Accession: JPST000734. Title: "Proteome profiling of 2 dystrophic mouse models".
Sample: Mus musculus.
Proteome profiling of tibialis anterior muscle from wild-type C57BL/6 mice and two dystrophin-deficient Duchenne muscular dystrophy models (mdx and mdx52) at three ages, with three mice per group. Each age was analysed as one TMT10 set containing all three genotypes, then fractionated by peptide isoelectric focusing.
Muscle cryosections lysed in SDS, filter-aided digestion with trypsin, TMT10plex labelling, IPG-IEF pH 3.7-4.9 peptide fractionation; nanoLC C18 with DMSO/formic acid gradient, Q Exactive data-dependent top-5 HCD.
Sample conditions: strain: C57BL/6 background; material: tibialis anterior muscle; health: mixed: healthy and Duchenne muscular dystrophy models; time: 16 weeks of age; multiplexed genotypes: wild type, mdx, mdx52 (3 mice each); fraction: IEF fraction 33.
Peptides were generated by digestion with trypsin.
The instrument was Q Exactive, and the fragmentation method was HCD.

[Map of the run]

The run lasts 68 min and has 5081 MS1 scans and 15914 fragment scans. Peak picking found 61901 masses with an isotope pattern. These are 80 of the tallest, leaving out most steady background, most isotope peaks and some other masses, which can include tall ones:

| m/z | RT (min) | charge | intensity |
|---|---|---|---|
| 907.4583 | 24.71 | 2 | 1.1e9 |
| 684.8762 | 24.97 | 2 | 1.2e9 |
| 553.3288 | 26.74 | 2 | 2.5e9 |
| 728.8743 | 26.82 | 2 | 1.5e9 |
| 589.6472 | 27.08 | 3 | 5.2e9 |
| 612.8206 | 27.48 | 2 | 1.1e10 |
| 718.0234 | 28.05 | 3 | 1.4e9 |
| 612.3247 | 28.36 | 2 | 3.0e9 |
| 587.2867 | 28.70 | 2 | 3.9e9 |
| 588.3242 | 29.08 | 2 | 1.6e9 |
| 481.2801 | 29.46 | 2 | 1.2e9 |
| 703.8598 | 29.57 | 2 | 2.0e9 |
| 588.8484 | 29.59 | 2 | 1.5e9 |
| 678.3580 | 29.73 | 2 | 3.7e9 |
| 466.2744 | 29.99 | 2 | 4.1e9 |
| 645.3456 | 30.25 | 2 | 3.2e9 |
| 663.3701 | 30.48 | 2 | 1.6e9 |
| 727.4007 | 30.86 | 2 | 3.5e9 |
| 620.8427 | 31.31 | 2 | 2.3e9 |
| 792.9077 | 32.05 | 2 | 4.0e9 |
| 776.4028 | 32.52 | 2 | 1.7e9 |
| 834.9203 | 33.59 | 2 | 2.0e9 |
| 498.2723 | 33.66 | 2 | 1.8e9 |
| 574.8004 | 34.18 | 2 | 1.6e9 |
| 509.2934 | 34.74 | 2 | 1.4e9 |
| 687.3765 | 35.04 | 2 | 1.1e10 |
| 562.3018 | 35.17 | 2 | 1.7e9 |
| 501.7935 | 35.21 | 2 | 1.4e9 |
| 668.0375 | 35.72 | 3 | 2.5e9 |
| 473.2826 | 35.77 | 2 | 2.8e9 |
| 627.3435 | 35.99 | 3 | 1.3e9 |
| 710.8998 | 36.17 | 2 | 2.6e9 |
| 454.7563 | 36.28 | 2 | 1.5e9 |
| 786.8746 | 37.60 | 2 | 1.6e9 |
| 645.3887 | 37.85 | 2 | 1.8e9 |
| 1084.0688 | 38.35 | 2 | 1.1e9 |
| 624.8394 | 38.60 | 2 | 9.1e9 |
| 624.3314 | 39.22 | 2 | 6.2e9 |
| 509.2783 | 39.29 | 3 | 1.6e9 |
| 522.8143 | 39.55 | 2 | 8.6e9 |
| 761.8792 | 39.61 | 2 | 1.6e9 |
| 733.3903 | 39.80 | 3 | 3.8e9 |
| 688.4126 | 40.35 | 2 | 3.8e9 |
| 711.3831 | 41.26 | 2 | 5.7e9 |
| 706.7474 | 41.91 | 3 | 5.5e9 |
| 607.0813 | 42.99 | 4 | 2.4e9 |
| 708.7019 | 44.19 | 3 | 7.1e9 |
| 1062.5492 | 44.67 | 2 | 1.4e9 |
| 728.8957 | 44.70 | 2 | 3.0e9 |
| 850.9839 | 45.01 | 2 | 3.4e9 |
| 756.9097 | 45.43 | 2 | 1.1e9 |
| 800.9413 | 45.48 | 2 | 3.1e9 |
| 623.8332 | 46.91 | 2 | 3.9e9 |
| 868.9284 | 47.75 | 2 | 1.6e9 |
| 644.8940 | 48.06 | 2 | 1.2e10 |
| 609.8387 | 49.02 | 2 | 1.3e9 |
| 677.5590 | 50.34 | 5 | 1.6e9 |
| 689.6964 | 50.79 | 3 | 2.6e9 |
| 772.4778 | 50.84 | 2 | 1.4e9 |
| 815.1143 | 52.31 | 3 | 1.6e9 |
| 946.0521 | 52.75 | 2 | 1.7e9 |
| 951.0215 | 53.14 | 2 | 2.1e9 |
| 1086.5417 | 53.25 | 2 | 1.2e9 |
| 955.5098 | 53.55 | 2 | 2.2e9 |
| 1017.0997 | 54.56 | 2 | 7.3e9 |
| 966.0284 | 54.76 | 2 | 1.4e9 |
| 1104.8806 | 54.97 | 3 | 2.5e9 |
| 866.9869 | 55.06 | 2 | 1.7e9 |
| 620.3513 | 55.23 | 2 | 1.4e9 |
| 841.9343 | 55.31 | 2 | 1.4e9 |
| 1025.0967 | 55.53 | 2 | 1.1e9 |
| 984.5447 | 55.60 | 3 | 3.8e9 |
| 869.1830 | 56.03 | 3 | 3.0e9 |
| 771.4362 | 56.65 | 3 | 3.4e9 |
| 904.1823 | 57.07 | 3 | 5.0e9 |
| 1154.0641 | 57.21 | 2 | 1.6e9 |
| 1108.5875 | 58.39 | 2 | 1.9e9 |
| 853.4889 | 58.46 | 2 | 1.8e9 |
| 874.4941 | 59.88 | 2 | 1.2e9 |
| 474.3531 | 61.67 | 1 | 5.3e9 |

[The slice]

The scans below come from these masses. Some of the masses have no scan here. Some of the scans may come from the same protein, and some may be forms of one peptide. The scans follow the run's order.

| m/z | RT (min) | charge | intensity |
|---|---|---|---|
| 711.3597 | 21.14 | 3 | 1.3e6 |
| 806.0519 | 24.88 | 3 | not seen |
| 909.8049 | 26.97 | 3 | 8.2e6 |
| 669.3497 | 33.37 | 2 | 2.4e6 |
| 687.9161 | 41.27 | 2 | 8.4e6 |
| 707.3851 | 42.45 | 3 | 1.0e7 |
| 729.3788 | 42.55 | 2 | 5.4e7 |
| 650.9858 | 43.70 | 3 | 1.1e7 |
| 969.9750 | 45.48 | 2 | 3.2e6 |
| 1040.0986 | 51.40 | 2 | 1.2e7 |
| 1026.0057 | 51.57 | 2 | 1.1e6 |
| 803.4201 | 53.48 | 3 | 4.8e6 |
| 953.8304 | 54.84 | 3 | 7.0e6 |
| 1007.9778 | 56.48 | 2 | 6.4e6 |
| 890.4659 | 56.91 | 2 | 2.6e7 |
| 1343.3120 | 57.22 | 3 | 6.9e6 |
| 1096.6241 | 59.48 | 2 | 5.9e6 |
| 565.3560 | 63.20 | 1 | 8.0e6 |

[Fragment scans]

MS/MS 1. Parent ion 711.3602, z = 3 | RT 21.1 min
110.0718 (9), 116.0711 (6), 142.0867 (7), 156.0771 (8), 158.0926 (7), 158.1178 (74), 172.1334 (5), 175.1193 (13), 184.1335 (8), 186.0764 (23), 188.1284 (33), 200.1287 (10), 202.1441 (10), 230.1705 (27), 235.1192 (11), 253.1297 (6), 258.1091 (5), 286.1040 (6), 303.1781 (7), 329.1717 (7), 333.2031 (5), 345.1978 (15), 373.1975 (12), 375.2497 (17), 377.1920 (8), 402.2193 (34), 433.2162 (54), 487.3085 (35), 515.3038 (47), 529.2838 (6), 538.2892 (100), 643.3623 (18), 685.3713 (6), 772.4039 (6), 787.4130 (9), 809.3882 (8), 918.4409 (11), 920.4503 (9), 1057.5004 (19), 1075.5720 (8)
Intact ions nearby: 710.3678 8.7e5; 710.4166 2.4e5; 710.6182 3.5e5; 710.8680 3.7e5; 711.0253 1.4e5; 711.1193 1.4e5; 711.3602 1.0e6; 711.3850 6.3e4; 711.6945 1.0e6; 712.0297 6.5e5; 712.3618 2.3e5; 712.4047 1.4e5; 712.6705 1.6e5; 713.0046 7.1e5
Fragment assignments:
- 538.2892: y9^2+
- 433.2162: y5
- 515.3038: b3
- 487.3085: a3
- 402.2193: b2
- 230.1705: whole tag
- 1057.5004: b9
- 643.3623: internal DP(+15.99)GK(+229.16)
- 345.1978: b1
- 175.1193: y1
- 1075.5720: y9
- 809.3882: y15^2+
- 158.0926: y1-NH3
- 529.2838: y9-H2O^2+
- 772.4039: b6
- 685.3713: b5
- 286.1040: internal P(+15.99)GD
- 258.1091: internal P(+15.99)GS
Candidate: (+229.16)-DGIP(+15.99)GSP(+15.99)GDP(+15.99)GK(+229.16)DGGSGR
Reliability: 40%
Protein: Collagen alpha-3(VI) chain (Col6a3, E9PWQ3), if the peptide is right

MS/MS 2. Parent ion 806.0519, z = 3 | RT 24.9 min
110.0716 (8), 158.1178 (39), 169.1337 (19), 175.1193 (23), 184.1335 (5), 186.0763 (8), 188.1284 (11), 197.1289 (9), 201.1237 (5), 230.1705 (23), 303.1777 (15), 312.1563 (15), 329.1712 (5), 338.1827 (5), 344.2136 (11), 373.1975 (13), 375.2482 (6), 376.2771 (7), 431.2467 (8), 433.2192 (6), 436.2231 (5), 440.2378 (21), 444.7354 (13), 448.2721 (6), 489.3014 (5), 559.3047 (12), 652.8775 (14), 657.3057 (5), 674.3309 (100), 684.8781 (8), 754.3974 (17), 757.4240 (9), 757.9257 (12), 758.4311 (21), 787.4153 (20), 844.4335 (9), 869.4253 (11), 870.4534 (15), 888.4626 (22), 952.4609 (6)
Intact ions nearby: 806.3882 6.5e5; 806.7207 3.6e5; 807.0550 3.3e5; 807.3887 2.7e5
Fragment assignments:
- 674.3309: b4
- 230.1705: whole tag
- 175.1193: y1
- 888.4626: b6
- 440.2378: y3
- 787.4153: b5
- 169.1337: internal PV-CO
- 754.3974: y6
- 870.4534: b6-H2O
- 312.1563: internal PVD
- 303.1777: y2
- 559.3047: b3
- 344.2136: b1
- 869.4253: y7
- 197.1289: internal PV
- 110.0716: H immonium
- 431.2467: b2
- 952.4609: y8-CH4SO
- 657.3057: b4-NH3
Candidate: (+229.16)-NSQDITPVDNSM(+15.99)DSNIHQR
Reliability: 99%
Protein: Neogenin (Neo1, P97798)

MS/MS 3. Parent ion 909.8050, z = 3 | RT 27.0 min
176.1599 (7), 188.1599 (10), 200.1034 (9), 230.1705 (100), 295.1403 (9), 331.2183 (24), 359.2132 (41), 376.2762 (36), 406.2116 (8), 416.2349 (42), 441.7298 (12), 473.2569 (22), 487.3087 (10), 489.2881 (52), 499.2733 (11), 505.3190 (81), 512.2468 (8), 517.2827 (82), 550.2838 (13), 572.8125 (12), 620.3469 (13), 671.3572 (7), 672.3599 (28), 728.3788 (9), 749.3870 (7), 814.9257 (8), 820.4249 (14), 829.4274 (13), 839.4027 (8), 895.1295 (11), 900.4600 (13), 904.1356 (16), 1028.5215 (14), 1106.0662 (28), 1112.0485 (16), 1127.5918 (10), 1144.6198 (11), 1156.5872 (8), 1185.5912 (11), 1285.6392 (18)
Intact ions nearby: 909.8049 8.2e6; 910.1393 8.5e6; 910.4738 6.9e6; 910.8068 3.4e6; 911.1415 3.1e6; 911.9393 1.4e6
Fragment assignments:
- 230.1705: whole tag
- 517.2827: b3
- 505.3190: y2
- 489.2881: a3
- 416.2349: b2
- 359.2132: b1
- 376.2762: y1
- 1106.0662: y20^2+
- 672.3599: y10^2+
- 331.2183: a1
- 1112.0485: b21^2+
- 904.1356: p-NH3^3+
- 820.4249: y5
- 1028.5215: b9
- 620.3469: y3
- 900.4600: b8
- 829.4274: b7
- 572.8125: y8^2+
- 1144.6198: y8
- 499.2733: b3-H2O
- 487.3087: y2-H2O
- 1127.5918: y8-NH3
- 200.1034: internal AQ
- 728.3788: b6
- 814.9257: y13^2+
- 512.2468: internal PGGTAQ
- 1156.5872: b11
- 749.3870: y4
- 671.3572: b5
Candidate: (+229.16)-EGTPGGTAQAGVEAQPARAEN(+0.98)EK(+229.16)
Reliability: 99%
Protein: Ryanodine receptor 1 (Ryr1, E9PZQ0)

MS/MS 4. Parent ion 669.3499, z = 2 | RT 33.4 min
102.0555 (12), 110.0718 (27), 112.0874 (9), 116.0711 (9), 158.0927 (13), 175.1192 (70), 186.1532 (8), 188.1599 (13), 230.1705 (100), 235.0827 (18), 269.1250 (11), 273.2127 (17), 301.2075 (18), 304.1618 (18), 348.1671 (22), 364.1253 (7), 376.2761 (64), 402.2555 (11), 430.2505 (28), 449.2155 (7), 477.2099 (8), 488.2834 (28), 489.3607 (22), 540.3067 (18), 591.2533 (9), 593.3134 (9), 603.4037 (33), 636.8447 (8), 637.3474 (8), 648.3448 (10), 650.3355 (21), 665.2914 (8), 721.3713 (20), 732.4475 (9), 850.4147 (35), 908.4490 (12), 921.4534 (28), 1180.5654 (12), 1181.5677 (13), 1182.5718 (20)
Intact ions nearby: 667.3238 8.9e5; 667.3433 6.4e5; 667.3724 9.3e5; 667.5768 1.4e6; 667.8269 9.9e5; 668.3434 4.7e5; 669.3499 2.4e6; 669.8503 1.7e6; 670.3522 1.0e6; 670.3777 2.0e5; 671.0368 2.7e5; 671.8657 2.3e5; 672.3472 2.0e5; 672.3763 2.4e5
Fragment assignments:
- 230.1705: whole tag
- 175.1192: y1
- 850.4147: b6
- 430.2505: b2
- 921.4534: b7
- 488.2834: y4
- 650.3355: b4
- 721.3713: b5
- 301.2075: b1
- 304.1618: y2
- 273.2127: a1
- 158.0927: y1-NH3
- 908.4490: y8
- 102.0555: E immonium
- 402.2555: a2
- 112.0874: R-NH3 immonium
- 593.3134: b3
Candidate: (+229.16)-AEYGAEALER
Reliability: 99%
Protein: Hemoglobin subunit alpha (Hba, P01942) (or a close relative)

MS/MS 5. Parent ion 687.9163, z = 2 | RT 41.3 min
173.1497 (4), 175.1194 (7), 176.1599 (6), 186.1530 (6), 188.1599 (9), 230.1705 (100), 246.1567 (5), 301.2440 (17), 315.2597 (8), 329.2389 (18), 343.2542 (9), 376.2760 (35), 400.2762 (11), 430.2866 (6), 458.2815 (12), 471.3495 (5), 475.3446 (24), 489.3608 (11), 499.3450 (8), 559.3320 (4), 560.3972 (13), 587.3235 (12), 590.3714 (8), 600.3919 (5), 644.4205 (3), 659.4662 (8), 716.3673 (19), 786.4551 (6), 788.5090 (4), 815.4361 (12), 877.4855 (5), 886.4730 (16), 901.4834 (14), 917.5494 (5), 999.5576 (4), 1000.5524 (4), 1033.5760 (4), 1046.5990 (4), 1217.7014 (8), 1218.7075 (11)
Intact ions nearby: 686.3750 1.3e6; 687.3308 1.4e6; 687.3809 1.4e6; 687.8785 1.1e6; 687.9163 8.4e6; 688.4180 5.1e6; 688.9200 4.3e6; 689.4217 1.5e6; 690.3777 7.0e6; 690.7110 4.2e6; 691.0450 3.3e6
Fragment assignments:
- 230.1705: whole tag
- 376.2760: y1
- 716.3673: b4
- 329.2389: b1
- 301.2440: a1
- 886.4730: b6
- 560.3972: y3
- 815.4361: b5
- 458.2815: b2
- 587.3235: b3
- 489.3608: y2
- 659.4662: y4
- 430.2866: a2
- 471.3495: y2-H2O
- 917.5494: y6
- 1046.5990: y7
- 1000.5524: b7 iso1
- 999.5576: b7
- 559.3320: a3
- 788.5090: y5
Candidate: (+229.16)-VEEEVALK(+229.16)
Reliability: 99%
Protein: Serine/threonine-protein phosphatase 2B catalytic subunit gamma isoform (Ppp3cc, P48455)

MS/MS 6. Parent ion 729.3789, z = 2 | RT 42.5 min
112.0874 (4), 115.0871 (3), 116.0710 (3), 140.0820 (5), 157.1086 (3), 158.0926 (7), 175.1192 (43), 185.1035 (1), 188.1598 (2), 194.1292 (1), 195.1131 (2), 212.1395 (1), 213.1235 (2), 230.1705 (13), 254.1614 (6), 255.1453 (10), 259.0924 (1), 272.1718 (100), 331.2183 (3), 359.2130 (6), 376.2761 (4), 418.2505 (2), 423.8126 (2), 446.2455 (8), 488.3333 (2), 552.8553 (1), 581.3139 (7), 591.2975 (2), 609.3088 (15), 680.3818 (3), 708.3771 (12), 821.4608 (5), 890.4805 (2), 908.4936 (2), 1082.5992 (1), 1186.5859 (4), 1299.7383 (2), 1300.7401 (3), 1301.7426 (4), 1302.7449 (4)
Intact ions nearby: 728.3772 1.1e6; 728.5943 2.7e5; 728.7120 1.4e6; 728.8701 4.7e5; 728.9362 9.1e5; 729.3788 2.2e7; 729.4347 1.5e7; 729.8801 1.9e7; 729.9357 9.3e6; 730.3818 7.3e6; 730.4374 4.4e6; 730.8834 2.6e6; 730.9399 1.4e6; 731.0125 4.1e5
Fragment assignments:
- 272.1718: y2
- 175.1192: y1
- 609.3088: b3
- 230.1705: whole tag
- 708.3771: b4
- 255.1453: y2-NH3
- 446.2455: b2
- 581.3139: a3
- 158.0926: y1-NH3
- 359.2130: b1
- 254.1614: y2-H2O
- 821.4608: b5
- 112.0874: R-NH3 immonium
- 1186.5859: b8
- 331.2183: a1
- 157.1086: y1-H2O
- 680.3818: a4
- 591.2975: b3-H2O
- 908.4936: b6
- 890.4805: b6-H2O
- 418.2505: a2
Candidate: (+229.16)-ESYVLSYDPR
Reliability: 99%
Protein: Endonuclease G, mitochondrial (Endog, O08600)

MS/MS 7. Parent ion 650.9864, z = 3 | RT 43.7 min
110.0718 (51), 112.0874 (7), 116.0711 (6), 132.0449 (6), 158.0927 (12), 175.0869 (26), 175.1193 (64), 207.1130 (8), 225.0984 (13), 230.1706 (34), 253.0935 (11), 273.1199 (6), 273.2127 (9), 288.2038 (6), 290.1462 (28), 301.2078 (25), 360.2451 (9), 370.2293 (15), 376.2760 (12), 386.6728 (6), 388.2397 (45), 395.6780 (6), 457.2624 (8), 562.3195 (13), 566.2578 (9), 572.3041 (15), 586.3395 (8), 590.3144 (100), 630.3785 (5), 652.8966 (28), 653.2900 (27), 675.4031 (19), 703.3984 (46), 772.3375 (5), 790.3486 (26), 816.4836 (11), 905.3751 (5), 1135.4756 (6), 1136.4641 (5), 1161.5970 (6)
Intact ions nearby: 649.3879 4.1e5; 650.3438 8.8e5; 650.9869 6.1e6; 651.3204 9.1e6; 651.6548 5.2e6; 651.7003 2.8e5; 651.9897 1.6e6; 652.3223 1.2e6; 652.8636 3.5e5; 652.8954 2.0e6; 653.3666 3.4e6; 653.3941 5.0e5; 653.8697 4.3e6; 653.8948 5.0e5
Fragment assignments:
- 590.3144: b3
- 175.1193: y1
- 110.0718: H immonium
- 703.3984: b4
- 388.2397: b2
- 230.1706: whole tag
- 290.1462: y2
- 653.2900: y5
- 790.3486: y6
- 301.2078: b1
- 675.4031: a4
- 370.2293: b2-H2O
- 572.3041: b3-H2O
- 562.3195: a3
- 225.0984: internal HS
- 158.0927: y1-NH3
- 816.4836: b5
- 253.0935: internal DH
- 273.2127: a1
- 566.2578: y4
- 360.2451: a2
- 112.0874: R-NH3 immonium
- 395.6780: y6^2+
- 1135.4756: y9
- 386.6728: y6-H2O^2+
- 273.1199: y2-NH3
- 1161.5970: b8
- 905.3751: y7
- 772.3375: y6-H2O
Candidate: (+229.16)-ASW(+15.99)ILTEDHSFEDR
Reliability: 90%
Protein: Ryanodine receptor 1 (Ryr1, E9PZQ0)

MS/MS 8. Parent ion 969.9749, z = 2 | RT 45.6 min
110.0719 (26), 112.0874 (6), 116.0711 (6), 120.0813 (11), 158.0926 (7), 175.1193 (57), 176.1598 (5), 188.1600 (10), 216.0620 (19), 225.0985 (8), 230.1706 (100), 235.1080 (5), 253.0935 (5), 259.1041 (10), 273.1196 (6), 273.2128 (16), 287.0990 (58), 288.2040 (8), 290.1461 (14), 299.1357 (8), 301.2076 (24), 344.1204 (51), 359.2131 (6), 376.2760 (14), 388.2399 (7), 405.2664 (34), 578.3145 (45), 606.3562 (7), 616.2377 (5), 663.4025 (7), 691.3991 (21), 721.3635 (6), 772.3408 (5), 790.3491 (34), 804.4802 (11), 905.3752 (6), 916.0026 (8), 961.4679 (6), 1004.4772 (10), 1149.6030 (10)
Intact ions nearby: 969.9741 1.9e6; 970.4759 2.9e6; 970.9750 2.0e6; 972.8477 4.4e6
Compared with scan 7, the neutral mass is about 12.00 Da lighter. Recurring here: scan 7's b1, b2, y1, y2, y6 and y7. Moved by the same mass: that scan's b3 to 578.3145, b4 to 691.3991, b5 to 804.4802, b8 to 1149.6030.
Fragment assignments:
- 230.1706: whole tag
- 175.1193: y1
- 578.3145: b3
- 790.3491: y6
- 110.0719: H immonium
- 301.2076: b1
- 691.3991: b4
- 273.2128: a1
- 290.1461: y2
- 120.0813: F immonium
- 804.4802: b5
- 1149.6030: b8
- 225.0985: internal HS
- 158.0926: y1-NH3
- 388.2399: b2
- 663.4025: a4
- 905.3752: y7
- 112.0874: R-NH3 immonium
- 961.4679: p-NH3^2+
- 273.1196: y2-NH3
- 772.3408: y6-H2O
- 253.0935: internal DH
- 235.1080: internal SF
Candidate: (+229.16)-ASW(+3.99)ILTEDHSFEDR
Reliability: 90%
Protein: Ryanodine receptor 1 (Ryr1, E9PZQ0)

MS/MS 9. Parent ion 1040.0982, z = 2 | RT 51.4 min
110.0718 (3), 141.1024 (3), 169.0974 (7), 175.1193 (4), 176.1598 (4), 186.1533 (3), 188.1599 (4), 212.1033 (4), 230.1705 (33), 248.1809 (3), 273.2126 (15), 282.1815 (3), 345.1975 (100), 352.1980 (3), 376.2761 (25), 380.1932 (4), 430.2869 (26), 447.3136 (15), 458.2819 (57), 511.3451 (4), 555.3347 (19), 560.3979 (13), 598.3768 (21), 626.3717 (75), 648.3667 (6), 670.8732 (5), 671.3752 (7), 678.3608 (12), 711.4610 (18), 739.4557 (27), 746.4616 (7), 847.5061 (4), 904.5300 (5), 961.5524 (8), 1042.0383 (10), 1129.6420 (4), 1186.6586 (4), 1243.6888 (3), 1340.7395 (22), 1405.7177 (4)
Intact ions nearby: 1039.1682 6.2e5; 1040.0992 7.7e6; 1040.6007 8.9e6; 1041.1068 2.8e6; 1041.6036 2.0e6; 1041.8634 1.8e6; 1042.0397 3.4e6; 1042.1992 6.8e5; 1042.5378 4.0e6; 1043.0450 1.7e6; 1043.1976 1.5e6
Fragment assignments:
- 345.1975: b1
- 626.3717: b4
- 458.2819: b2
- 230.1705: whole tag
- 739.4557: b5
- 430.2869: a2
- 376.2761: y1
- 1340.7395: y13
- 598.3768: a4
- 555.3347: b3
- 711.4610: a5
- 447.3136: y2
- 560.3979: y3
- 961.5524: y8
- 746.4616: y5
- 671.3752: y13^2+ iso1
- 169.0974: internal PA
- 670.8732: y13^2+
- 904.5300: y7
- 380.1932: internal PGGPA
- 212.1033: internal PGG
- 1129.6420: y10
- 847.5061: y6
- 1186.6586: y11
- 282.1815: internal LPA
- 141.1024: internal PA-CO
- 1243.6888: y12
Candidate: (+229.16)-DLPALPGGPAGGTGELAK(+229.16)
Reliability: 99%
Protein: Endonuclease G, mitochondrial (Endog, O08600)

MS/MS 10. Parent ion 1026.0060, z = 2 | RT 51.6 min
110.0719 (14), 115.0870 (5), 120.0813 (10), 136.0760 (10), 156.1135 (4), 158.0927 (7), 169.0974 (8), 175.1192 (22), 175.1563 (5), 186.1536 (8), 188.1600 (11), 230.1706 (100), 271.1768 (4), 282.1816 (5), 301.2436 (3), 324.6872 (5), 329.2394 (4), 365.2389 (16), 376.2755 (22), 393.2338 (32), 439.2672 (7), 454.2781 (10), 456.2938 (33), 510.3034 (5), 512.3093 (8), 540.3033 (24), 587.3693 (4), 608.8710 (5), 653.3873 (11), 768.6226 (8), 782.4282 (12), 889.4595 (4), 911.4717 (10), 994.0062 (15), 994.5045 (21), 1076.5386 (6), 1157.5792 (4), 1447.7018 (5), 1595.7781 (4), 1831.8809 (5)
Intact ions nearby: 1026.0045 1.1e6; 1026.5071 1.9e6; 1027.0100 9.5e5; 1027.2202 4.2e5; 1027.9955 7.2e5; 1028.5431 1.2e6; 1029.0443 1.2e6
Fragment assignments:
- 230.1706: whole tag
- 456.2938: y4
- 393.2338: b1
- 540.3033: b2
- 175.1192: y1
- 994.5045: p-CH4SO^2+ iso1
- 365.2389: a1
- 994.0062: p-CH4SO^2+
- 782.4282: b4
- 653.3873: b3
- 120.0813: F immonium
- 136.0760: Y immonium
- 911.4717: b5
- 512.3093: a2
- 169.0974: internal PA
- 158.0927: y1-NH3
- 439.2672: y4-NH3
- 1076.5386: y10-CH4SO
- 282.1816: internal PAL
- 1447.7018: y13-CH4SO
- 271.1768: y2-NH3
Candidate: (+229.16)-YFLEESTGYM(+15.99)EPALR
Reliability: 99%
Protein: Ryanodine receptor 1 (Ryr1, E9PZQ0)

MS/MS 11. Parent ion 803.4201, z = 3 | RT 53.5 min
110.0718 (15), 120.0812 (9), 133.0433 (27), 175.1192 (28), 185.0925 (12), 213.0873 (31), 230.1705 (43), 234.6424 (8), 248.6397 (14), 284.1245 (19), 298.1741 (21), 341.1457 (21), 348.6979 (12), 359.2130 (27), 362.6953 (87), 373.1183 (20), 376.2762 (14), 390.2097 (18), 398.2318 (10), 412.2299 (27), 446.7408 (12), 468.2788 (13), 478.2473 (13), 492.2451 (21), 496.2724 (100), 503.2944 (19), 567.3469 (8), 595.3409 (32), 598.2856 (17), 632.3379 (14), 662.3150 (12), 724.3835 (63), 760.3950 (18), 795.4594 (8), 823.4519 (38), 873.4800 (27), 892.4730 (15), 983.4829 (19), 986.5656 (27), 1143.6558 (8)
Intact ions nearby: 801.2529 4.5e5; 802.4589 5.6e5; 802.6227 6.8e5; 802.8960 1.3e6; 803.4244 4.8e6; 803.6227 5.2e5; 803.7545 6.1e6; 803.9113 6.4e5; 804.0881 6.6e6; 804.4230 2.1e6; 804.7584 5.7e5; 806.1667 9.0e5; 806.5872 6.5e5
Fragment assignments:
- 496.2724: b2
- 362.6953: b4^2+
- 724.3835: b4
- 230.1705: whole tag
- 823.4519: b5
- 595.3409: b3
- 213.0873: internal PD
- 175.1192: y1
- 133.0433: C(cam) immonium
- 359.2130: b1
- 412.2299: b5^2+
- 986.5656: y8
- 873.4800: y7
- 492.2451: b6^2+
- 298.1741: b3^2+
- 341.1457: internal PDAG
- 373.1183: internal C(+57.02)PD
- 503.2944: y4
- 983.4829: b6
- 284.1245: internal PDA
- 390.2097: y3
- 760.3950: y6
- 598.2856: b8^2+
- 110.0718: H immonium
- 632.3379: y5
- 248.6397: b2^2+
- 468.2788: a2
- 185.0925: internal PD-CO
- 662.3150: b10^2+
- 567.3469: a3
- 795.4594: a5
Candidate: (+229.16)-EHVEVC(+57.02)PDAGVIIQELSQR
Reliability: 99%
Protein: Protein arginine methyltransferase NDUFAF7, mitochondrial (Ndufaf7, Q9CWG8)

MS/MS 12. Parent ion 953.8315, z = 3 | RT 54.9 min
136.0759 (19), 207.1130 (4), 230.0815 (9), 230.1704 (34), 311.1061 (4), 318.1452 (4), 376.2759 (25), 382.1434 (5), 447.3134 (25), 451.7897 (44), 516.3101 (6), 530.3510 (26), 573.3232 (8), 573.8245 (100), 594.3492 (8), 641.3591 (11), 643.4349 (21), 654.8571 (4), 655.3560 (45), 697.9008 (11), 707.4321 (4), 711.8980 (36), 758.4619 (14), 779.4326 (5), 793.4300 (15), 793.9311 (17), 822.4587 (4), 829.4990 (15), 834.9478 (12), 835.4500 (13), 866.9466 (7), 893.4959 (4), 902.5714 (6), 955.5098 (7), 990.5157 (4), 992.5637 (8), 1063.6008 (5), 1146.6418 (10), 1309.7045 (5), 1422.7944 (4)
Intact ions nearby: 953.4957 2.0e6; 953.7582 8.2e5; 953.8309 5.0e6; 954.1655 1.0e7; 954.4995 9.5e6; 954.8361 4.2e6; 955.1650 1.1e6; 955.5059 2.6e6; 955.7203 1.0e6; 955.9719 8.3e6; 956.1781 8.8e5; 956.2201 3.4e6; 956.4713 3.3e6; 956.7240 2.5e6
Fragment assignments:
- 573.8245: b6^2+
- 655.3560: b7^2+
- 451.7897: b4^2+
- 711.8980: b8^2+
- 230.1704: whole tag
- 530.3510: y3-CH4SO
- 447.3134: y2
- 376.2759: y1
- 643.4349: y4-CH4SO
- 136.0759: Y immonium
- 793.9311: b9^2+ iso1
- 829.4990: y6-CH4SO
- 793.4300: b9^2+
- 758.4619: y5-CH4SO
- 1146.6418: b6
- 992.5637: y7-CH4SO
- 594.3492: y3
- 866.9466: b10^2+
- 902.5714: b4
- 516.3101: b5^2+
- 1063.6008: y8-CH4SO
- 1309.7045: b7
- 382.1434: internal YM(+15.99)A
- 822.4587: y5
- 311.1061: internal YM(+15.99)
- 707.4321: y4
- 893.4959: y6
- 1422.7944: b8
Candidate: (+229.16)-SK(+229.16)LDEDYLYM(+15.99)AYADIM(+15.99)AK(+229.16)
Reliability: 99%
Protein: Ryanodine receptor 1 (Ryr1, E9PZQ0)

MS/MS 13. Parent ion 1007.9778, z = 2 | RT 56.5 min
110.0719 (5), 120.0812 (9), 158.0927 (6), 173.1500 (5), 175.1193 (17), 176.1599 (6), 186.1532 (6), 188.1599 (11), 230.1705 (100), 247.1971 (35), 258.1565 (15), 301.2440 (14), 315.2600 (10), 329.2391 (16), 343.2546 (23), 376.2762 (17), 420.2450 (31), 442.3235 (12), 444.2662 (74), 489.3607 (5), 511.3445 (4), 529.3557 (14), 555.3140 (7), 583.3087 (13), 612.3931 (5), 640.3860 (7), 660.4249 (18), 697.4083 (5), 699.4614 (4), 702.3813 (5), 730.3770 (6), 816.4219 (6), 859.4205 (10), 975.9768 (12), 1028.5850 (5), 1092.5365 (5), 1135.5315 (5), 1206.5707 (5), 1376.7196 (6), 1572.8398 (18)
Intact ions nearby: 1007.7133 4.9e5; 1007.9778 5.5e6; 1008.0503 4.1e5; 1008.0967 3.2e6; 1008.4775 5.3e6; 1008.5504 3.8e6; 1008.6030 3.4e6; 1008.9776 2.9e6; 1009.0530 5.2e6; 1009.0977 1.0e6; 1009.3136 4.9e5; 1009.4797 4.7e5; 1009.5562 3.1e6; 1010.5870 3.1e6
Fragment assignments:
- 230.1705: whole tag
- 420.2450: b1
- 175.1193: y1
- 258.1565: y2-CH4SO
- 583.3087: b2
- 975.9768: p-CH4SO^2+
- 859.4205: b4
- 120.0812: F immonium
- 555.3140: a2
- 158.0927: y1-NH3
- 730.3770: b3
- 816.4219: y8-CH4SO
- 1206.5707: b7
- 1135.5315: b6
- 702.3813: a3
- 1092.5365: y10-CH4SO
Candidate: (+229.16)-W(+3.99)YFEFEAVTTGEM(+15.99)R
Reliability: 90%
Protein: Ryanodine receptor 1 (Ryr1, E9PZQ0)

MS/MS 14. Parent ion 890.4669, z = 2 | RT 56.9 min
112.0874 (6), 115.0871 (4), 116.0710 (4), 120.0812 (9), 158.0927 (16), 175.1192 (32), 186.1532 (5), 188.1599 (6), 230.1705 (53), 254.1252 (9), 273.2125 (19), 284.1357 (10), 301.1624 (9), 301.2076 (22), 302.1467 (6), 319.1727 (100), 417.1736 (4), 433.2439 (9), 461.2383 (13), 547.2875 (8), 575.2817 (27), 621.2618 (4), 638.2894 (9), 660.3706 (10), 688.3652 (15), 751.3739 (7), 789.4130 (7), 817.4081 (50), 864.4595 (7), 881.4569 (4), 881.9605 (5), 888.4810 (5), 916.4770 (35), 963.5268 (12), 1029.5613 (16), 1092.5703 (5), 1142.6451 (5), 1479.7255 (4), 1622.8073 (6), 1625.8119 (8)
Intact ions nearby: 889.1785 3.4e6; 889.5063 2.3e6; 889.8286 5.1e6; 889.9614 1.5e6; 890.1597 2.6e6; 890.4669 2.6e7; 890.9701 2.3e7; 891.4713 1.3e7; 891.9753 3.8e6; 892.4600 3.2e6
Fragment assignments:
- 319.1727: y3
- 230.1705: whole tag
- 817.4081: b5
- 916.4770: b6
- 175.1192: y1
- 575.2817: b3
- 301.2076: b1
- 273.2125: a1
- 1029.5613: b7
- 158.0927: y1-NH3
- 688.3652: b4
- 461.2383: b2
- 963.5268: y9
- 660.3706: a4
- 301.1624: y3-H2O
- 433.2439: a2
- 120.0812: F immonium
- 638.2894: y6
- 547.2875: a3
- 751.3739: y7
- 789.4130: a5
- 864.4595: y8
- 112.0874: R-NH3 immonium
- 302.1467: y3-NH3
- 1142.6451: b8
- 888.4810: a6
- 881.9605: p-NH3^2+
- 1092.5703: y10
- 621.2618: y6-NH3
- 1479.7255: y13
- 417.1736: y4-NH3
- 881.4569: p-H2O^2+
Candidate: (+229.16)-AC(+57.02)NLEVILGFDGSR
Reliability: 99%
Protein: Collagen alpha-3(VI) chain (Col6a3, E9PWQ3)

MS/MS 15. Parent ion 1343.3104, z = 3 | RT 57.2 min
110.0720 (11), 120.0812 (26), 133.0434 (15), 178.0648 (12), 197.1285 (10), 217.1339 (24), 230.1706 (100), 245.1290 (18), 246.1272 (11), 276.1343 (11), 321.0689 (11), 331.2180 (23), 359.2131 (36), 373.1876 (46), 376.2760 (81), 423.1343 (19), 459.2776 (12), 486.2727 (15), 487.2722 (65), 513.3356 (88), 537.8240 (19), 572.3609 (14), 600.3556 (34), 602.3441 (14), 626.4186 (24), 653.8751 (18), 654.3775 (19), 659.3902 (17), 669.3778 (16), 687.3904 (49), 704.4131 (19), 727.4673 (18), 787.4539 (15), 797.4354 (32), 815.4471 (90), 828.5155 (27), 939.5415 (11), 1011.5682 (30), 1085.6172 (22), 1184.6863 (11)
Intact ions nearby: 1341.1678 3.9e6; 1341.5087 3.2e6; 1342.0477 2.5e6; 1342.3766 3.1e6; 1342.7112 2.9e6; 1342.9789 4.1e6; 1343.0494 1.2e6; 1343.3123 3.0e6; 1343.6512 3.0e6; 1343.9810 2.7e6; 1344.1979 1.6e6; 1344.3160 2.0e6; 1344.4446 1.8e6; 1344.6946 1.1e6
Fragment assignments:
- 230.1706: whole tag
- 815.4471: b5
- 513.3356: y2
- 376.2760: y1
- 487.2722: b2
- 687.3904: b4
- 359.2131: b1
- 600.3556: b3
- 797.4354: b5-H2O
- 1011.5682: b7
- 828.5155: y5
- 120.0812: F immonium
- 626.4186: y3
- 217.1339: internal PF-CO
- 331.2180: a1
- 1085.6172: y7
- 423.1343: internal C(+57.02)FD
- 727.4673: y4
- 245.1290: internal PF
- 659.3902: a4
- 669.3778: b4-H2O
- 133.0434: C(cam) immonium
- 787.4539: a5
- 572.3609: a3
- 459.2776: a2
- 939.5415: y6-NH3
- 321.0689: internal C(+57.02)C(+57.02)
- 1184.6863: y8
- 110.0720: H immonium
- 197.1285: internal PV
Candidate: (+229.16)-EQLSQPVC(+57.02)FDC(+57.02)C(+57.02)C(+57.02)IDQSPFQ(+0.98)LVEQTTLHK(+229.16) via the M+1 peak
Reliability: 40%
Other contenders: (+229.16)-EQLSQPVC(+57.02)FDC(+57.02)C(+57.02)C(+57.02)IDQ(+0.98)SPFQLVEQTTLHK(+229.16) via the M+1 peak 40%; (+229.16)-EQLSQPVC(+57.02)FDC(+57.02)C(+57.02)C(+57.02)IDQSPFQLVEQTTLHK(+229.16) via the M+2 peak 10%
A deamidated peptide is hard to tell from a heavier isotope of the unmodified one.
Protein: Chloride channel protein 1 (Clcn1, Q64347)

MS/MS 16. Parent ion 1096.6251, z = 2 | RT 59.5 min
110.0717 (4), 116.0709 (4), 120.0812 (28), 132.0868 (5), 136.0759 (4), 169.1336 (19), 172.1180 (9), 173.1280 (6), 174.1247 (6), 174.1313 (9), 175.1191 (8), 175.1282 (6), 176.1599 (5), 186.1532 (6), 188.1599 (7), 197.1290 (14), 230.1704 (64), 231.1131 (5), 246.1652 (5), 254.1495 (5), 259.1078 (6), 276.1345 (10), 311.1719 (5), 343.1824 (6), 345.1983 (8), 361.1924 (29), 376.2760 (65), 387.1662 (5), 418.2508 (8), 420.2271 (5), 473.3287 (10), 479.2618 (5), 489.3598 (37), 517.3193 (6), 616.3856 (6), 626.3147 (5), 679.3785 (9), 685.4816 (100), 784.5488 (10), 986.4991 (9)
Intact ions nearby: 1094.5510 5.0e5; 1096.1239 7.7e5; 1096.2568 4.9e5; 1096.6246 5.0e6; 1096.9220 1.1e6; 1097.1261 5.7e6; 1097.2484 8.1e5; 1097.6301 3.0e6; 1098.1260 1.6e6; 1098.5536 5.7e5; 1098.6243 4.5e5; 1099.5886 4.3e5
Fragment assignments:
- 685.4816: y4
- 376.2760: y1
- 230.1704: whole tag
- 489.3598: y2
- 120.0812: F immonium
- 169.1336: internal VP-CO
- 197.1290: internal VP
- 784.5488: y5
- 276.1345: internal FQ
- 986.4991: b8
- 345.1983: b1
Candidate: (+229.16)-DP(+15.99)VGGSVEFQFVPVLK(+229.16)
Reliability: 30%
Protein: Ryanodine receptor 1 (Ryr1, E9PZQ0) (or a close relative), if the peptide is right

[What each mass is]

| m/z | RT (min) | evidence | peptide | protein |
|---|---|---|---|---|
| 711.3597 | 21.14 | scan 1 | (+229.16)-DGIP(+15.99)GSP(+15.99)GDP(+15.99)GK(+229.16)DGGSGR (only a guess) | Col6a3, if the peptide is right |
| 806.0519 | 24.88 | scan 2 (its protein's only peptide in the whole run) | (+229.16)-NSQDITPVDNSM(+15.99)DSNIHQR | Neo1 (rests on one peptide) |
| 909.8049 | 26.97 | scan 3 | (+229.16)-EGTPGGTAQAGVEAQPARAEN(+0.98)EK(+229.16) | Ryr1 |
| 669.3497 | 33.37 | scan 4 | (+229.16)-AEYGAEALER | Hba (or a close relative) |
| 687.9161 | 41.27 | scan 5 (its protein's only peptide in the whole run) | (+229.16)-VEEEVALK(+229.16) | Ppp3cc (rests on one peptide) |
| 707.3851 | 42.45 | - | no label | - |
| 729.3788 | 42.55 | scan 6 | (+229.16)-ESYVLSYDPR | Endog |
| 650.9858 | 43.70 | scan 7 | (+229.16)-ASW(+15.99)ILTEDHSFEDR | Ryr1 |
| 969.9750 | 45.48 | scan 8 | (+229.16)-ASW(+3.99)ILTEDHSFEDR | Ryr1 |
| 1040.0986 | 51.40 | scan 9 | (+229.16)-DLPALPGGPAGGTGELAK(+229.16) | Endog |
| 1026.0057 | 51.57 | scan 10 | (+229.16)-YFLEESTGYM(+15.99)EPALR | Ryr1 |
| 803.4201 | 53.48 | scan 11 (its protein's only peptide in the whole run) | (+229.16)-EHVEVC(+57.02)PDAGVIIQELSQR | Ndufaf7 (rests on one peptide) |
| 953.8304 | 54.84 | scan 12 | (+229.16)-SK(+229.16)LDEDYLYM(+15.99)AYADIM(+15.99)AK(+229.16) | Ryr1 |
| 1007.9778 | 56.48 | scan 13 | (+229.16)-W(+3.99)YFEFEAVTTGEM(+15.99)R | Ryr1 |
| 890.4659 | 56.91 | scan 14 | (+229.16)-AC(+57.02)NLEVILGFDGSR | Col6a3 |
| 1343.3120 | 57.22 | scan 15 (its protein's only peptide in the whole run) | (+229.16)-EQLSQPVC(+57.02)FDC(+57.02)C(+57.02)C(+57.02)IDQSPFQ(+0.98)LVEQTTLHK(+229.16) via the M+1 peak (uncertain) | Clcn1 (rests on one peptide) |
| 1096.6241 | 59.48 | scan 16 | (+229.16)-DP(+15.99)VGGSVEFQFVPVLK(+229.16) (only a guess) | Ryr1 (or a close relative), if the peptide is right |
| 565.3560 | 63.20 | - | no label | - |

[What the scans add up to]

- Scans 3, 7, 8, 10, 12 and 13: 5 peptides of Ryanodine receptor 1 (Ryr1, E9PZQ0). These scans cover residues 1089-1102, 1356-1378, 3660-3673, 3715-3732 and 4628-4642 of its 5035 residues. Scan 16 may belong here too.
- Scans 6 and 9: 2 peptides of Endonuclease G, mitochondrial (Endog, O08600). These scans cover residues 46-63 and 76-85 of its 294 residues.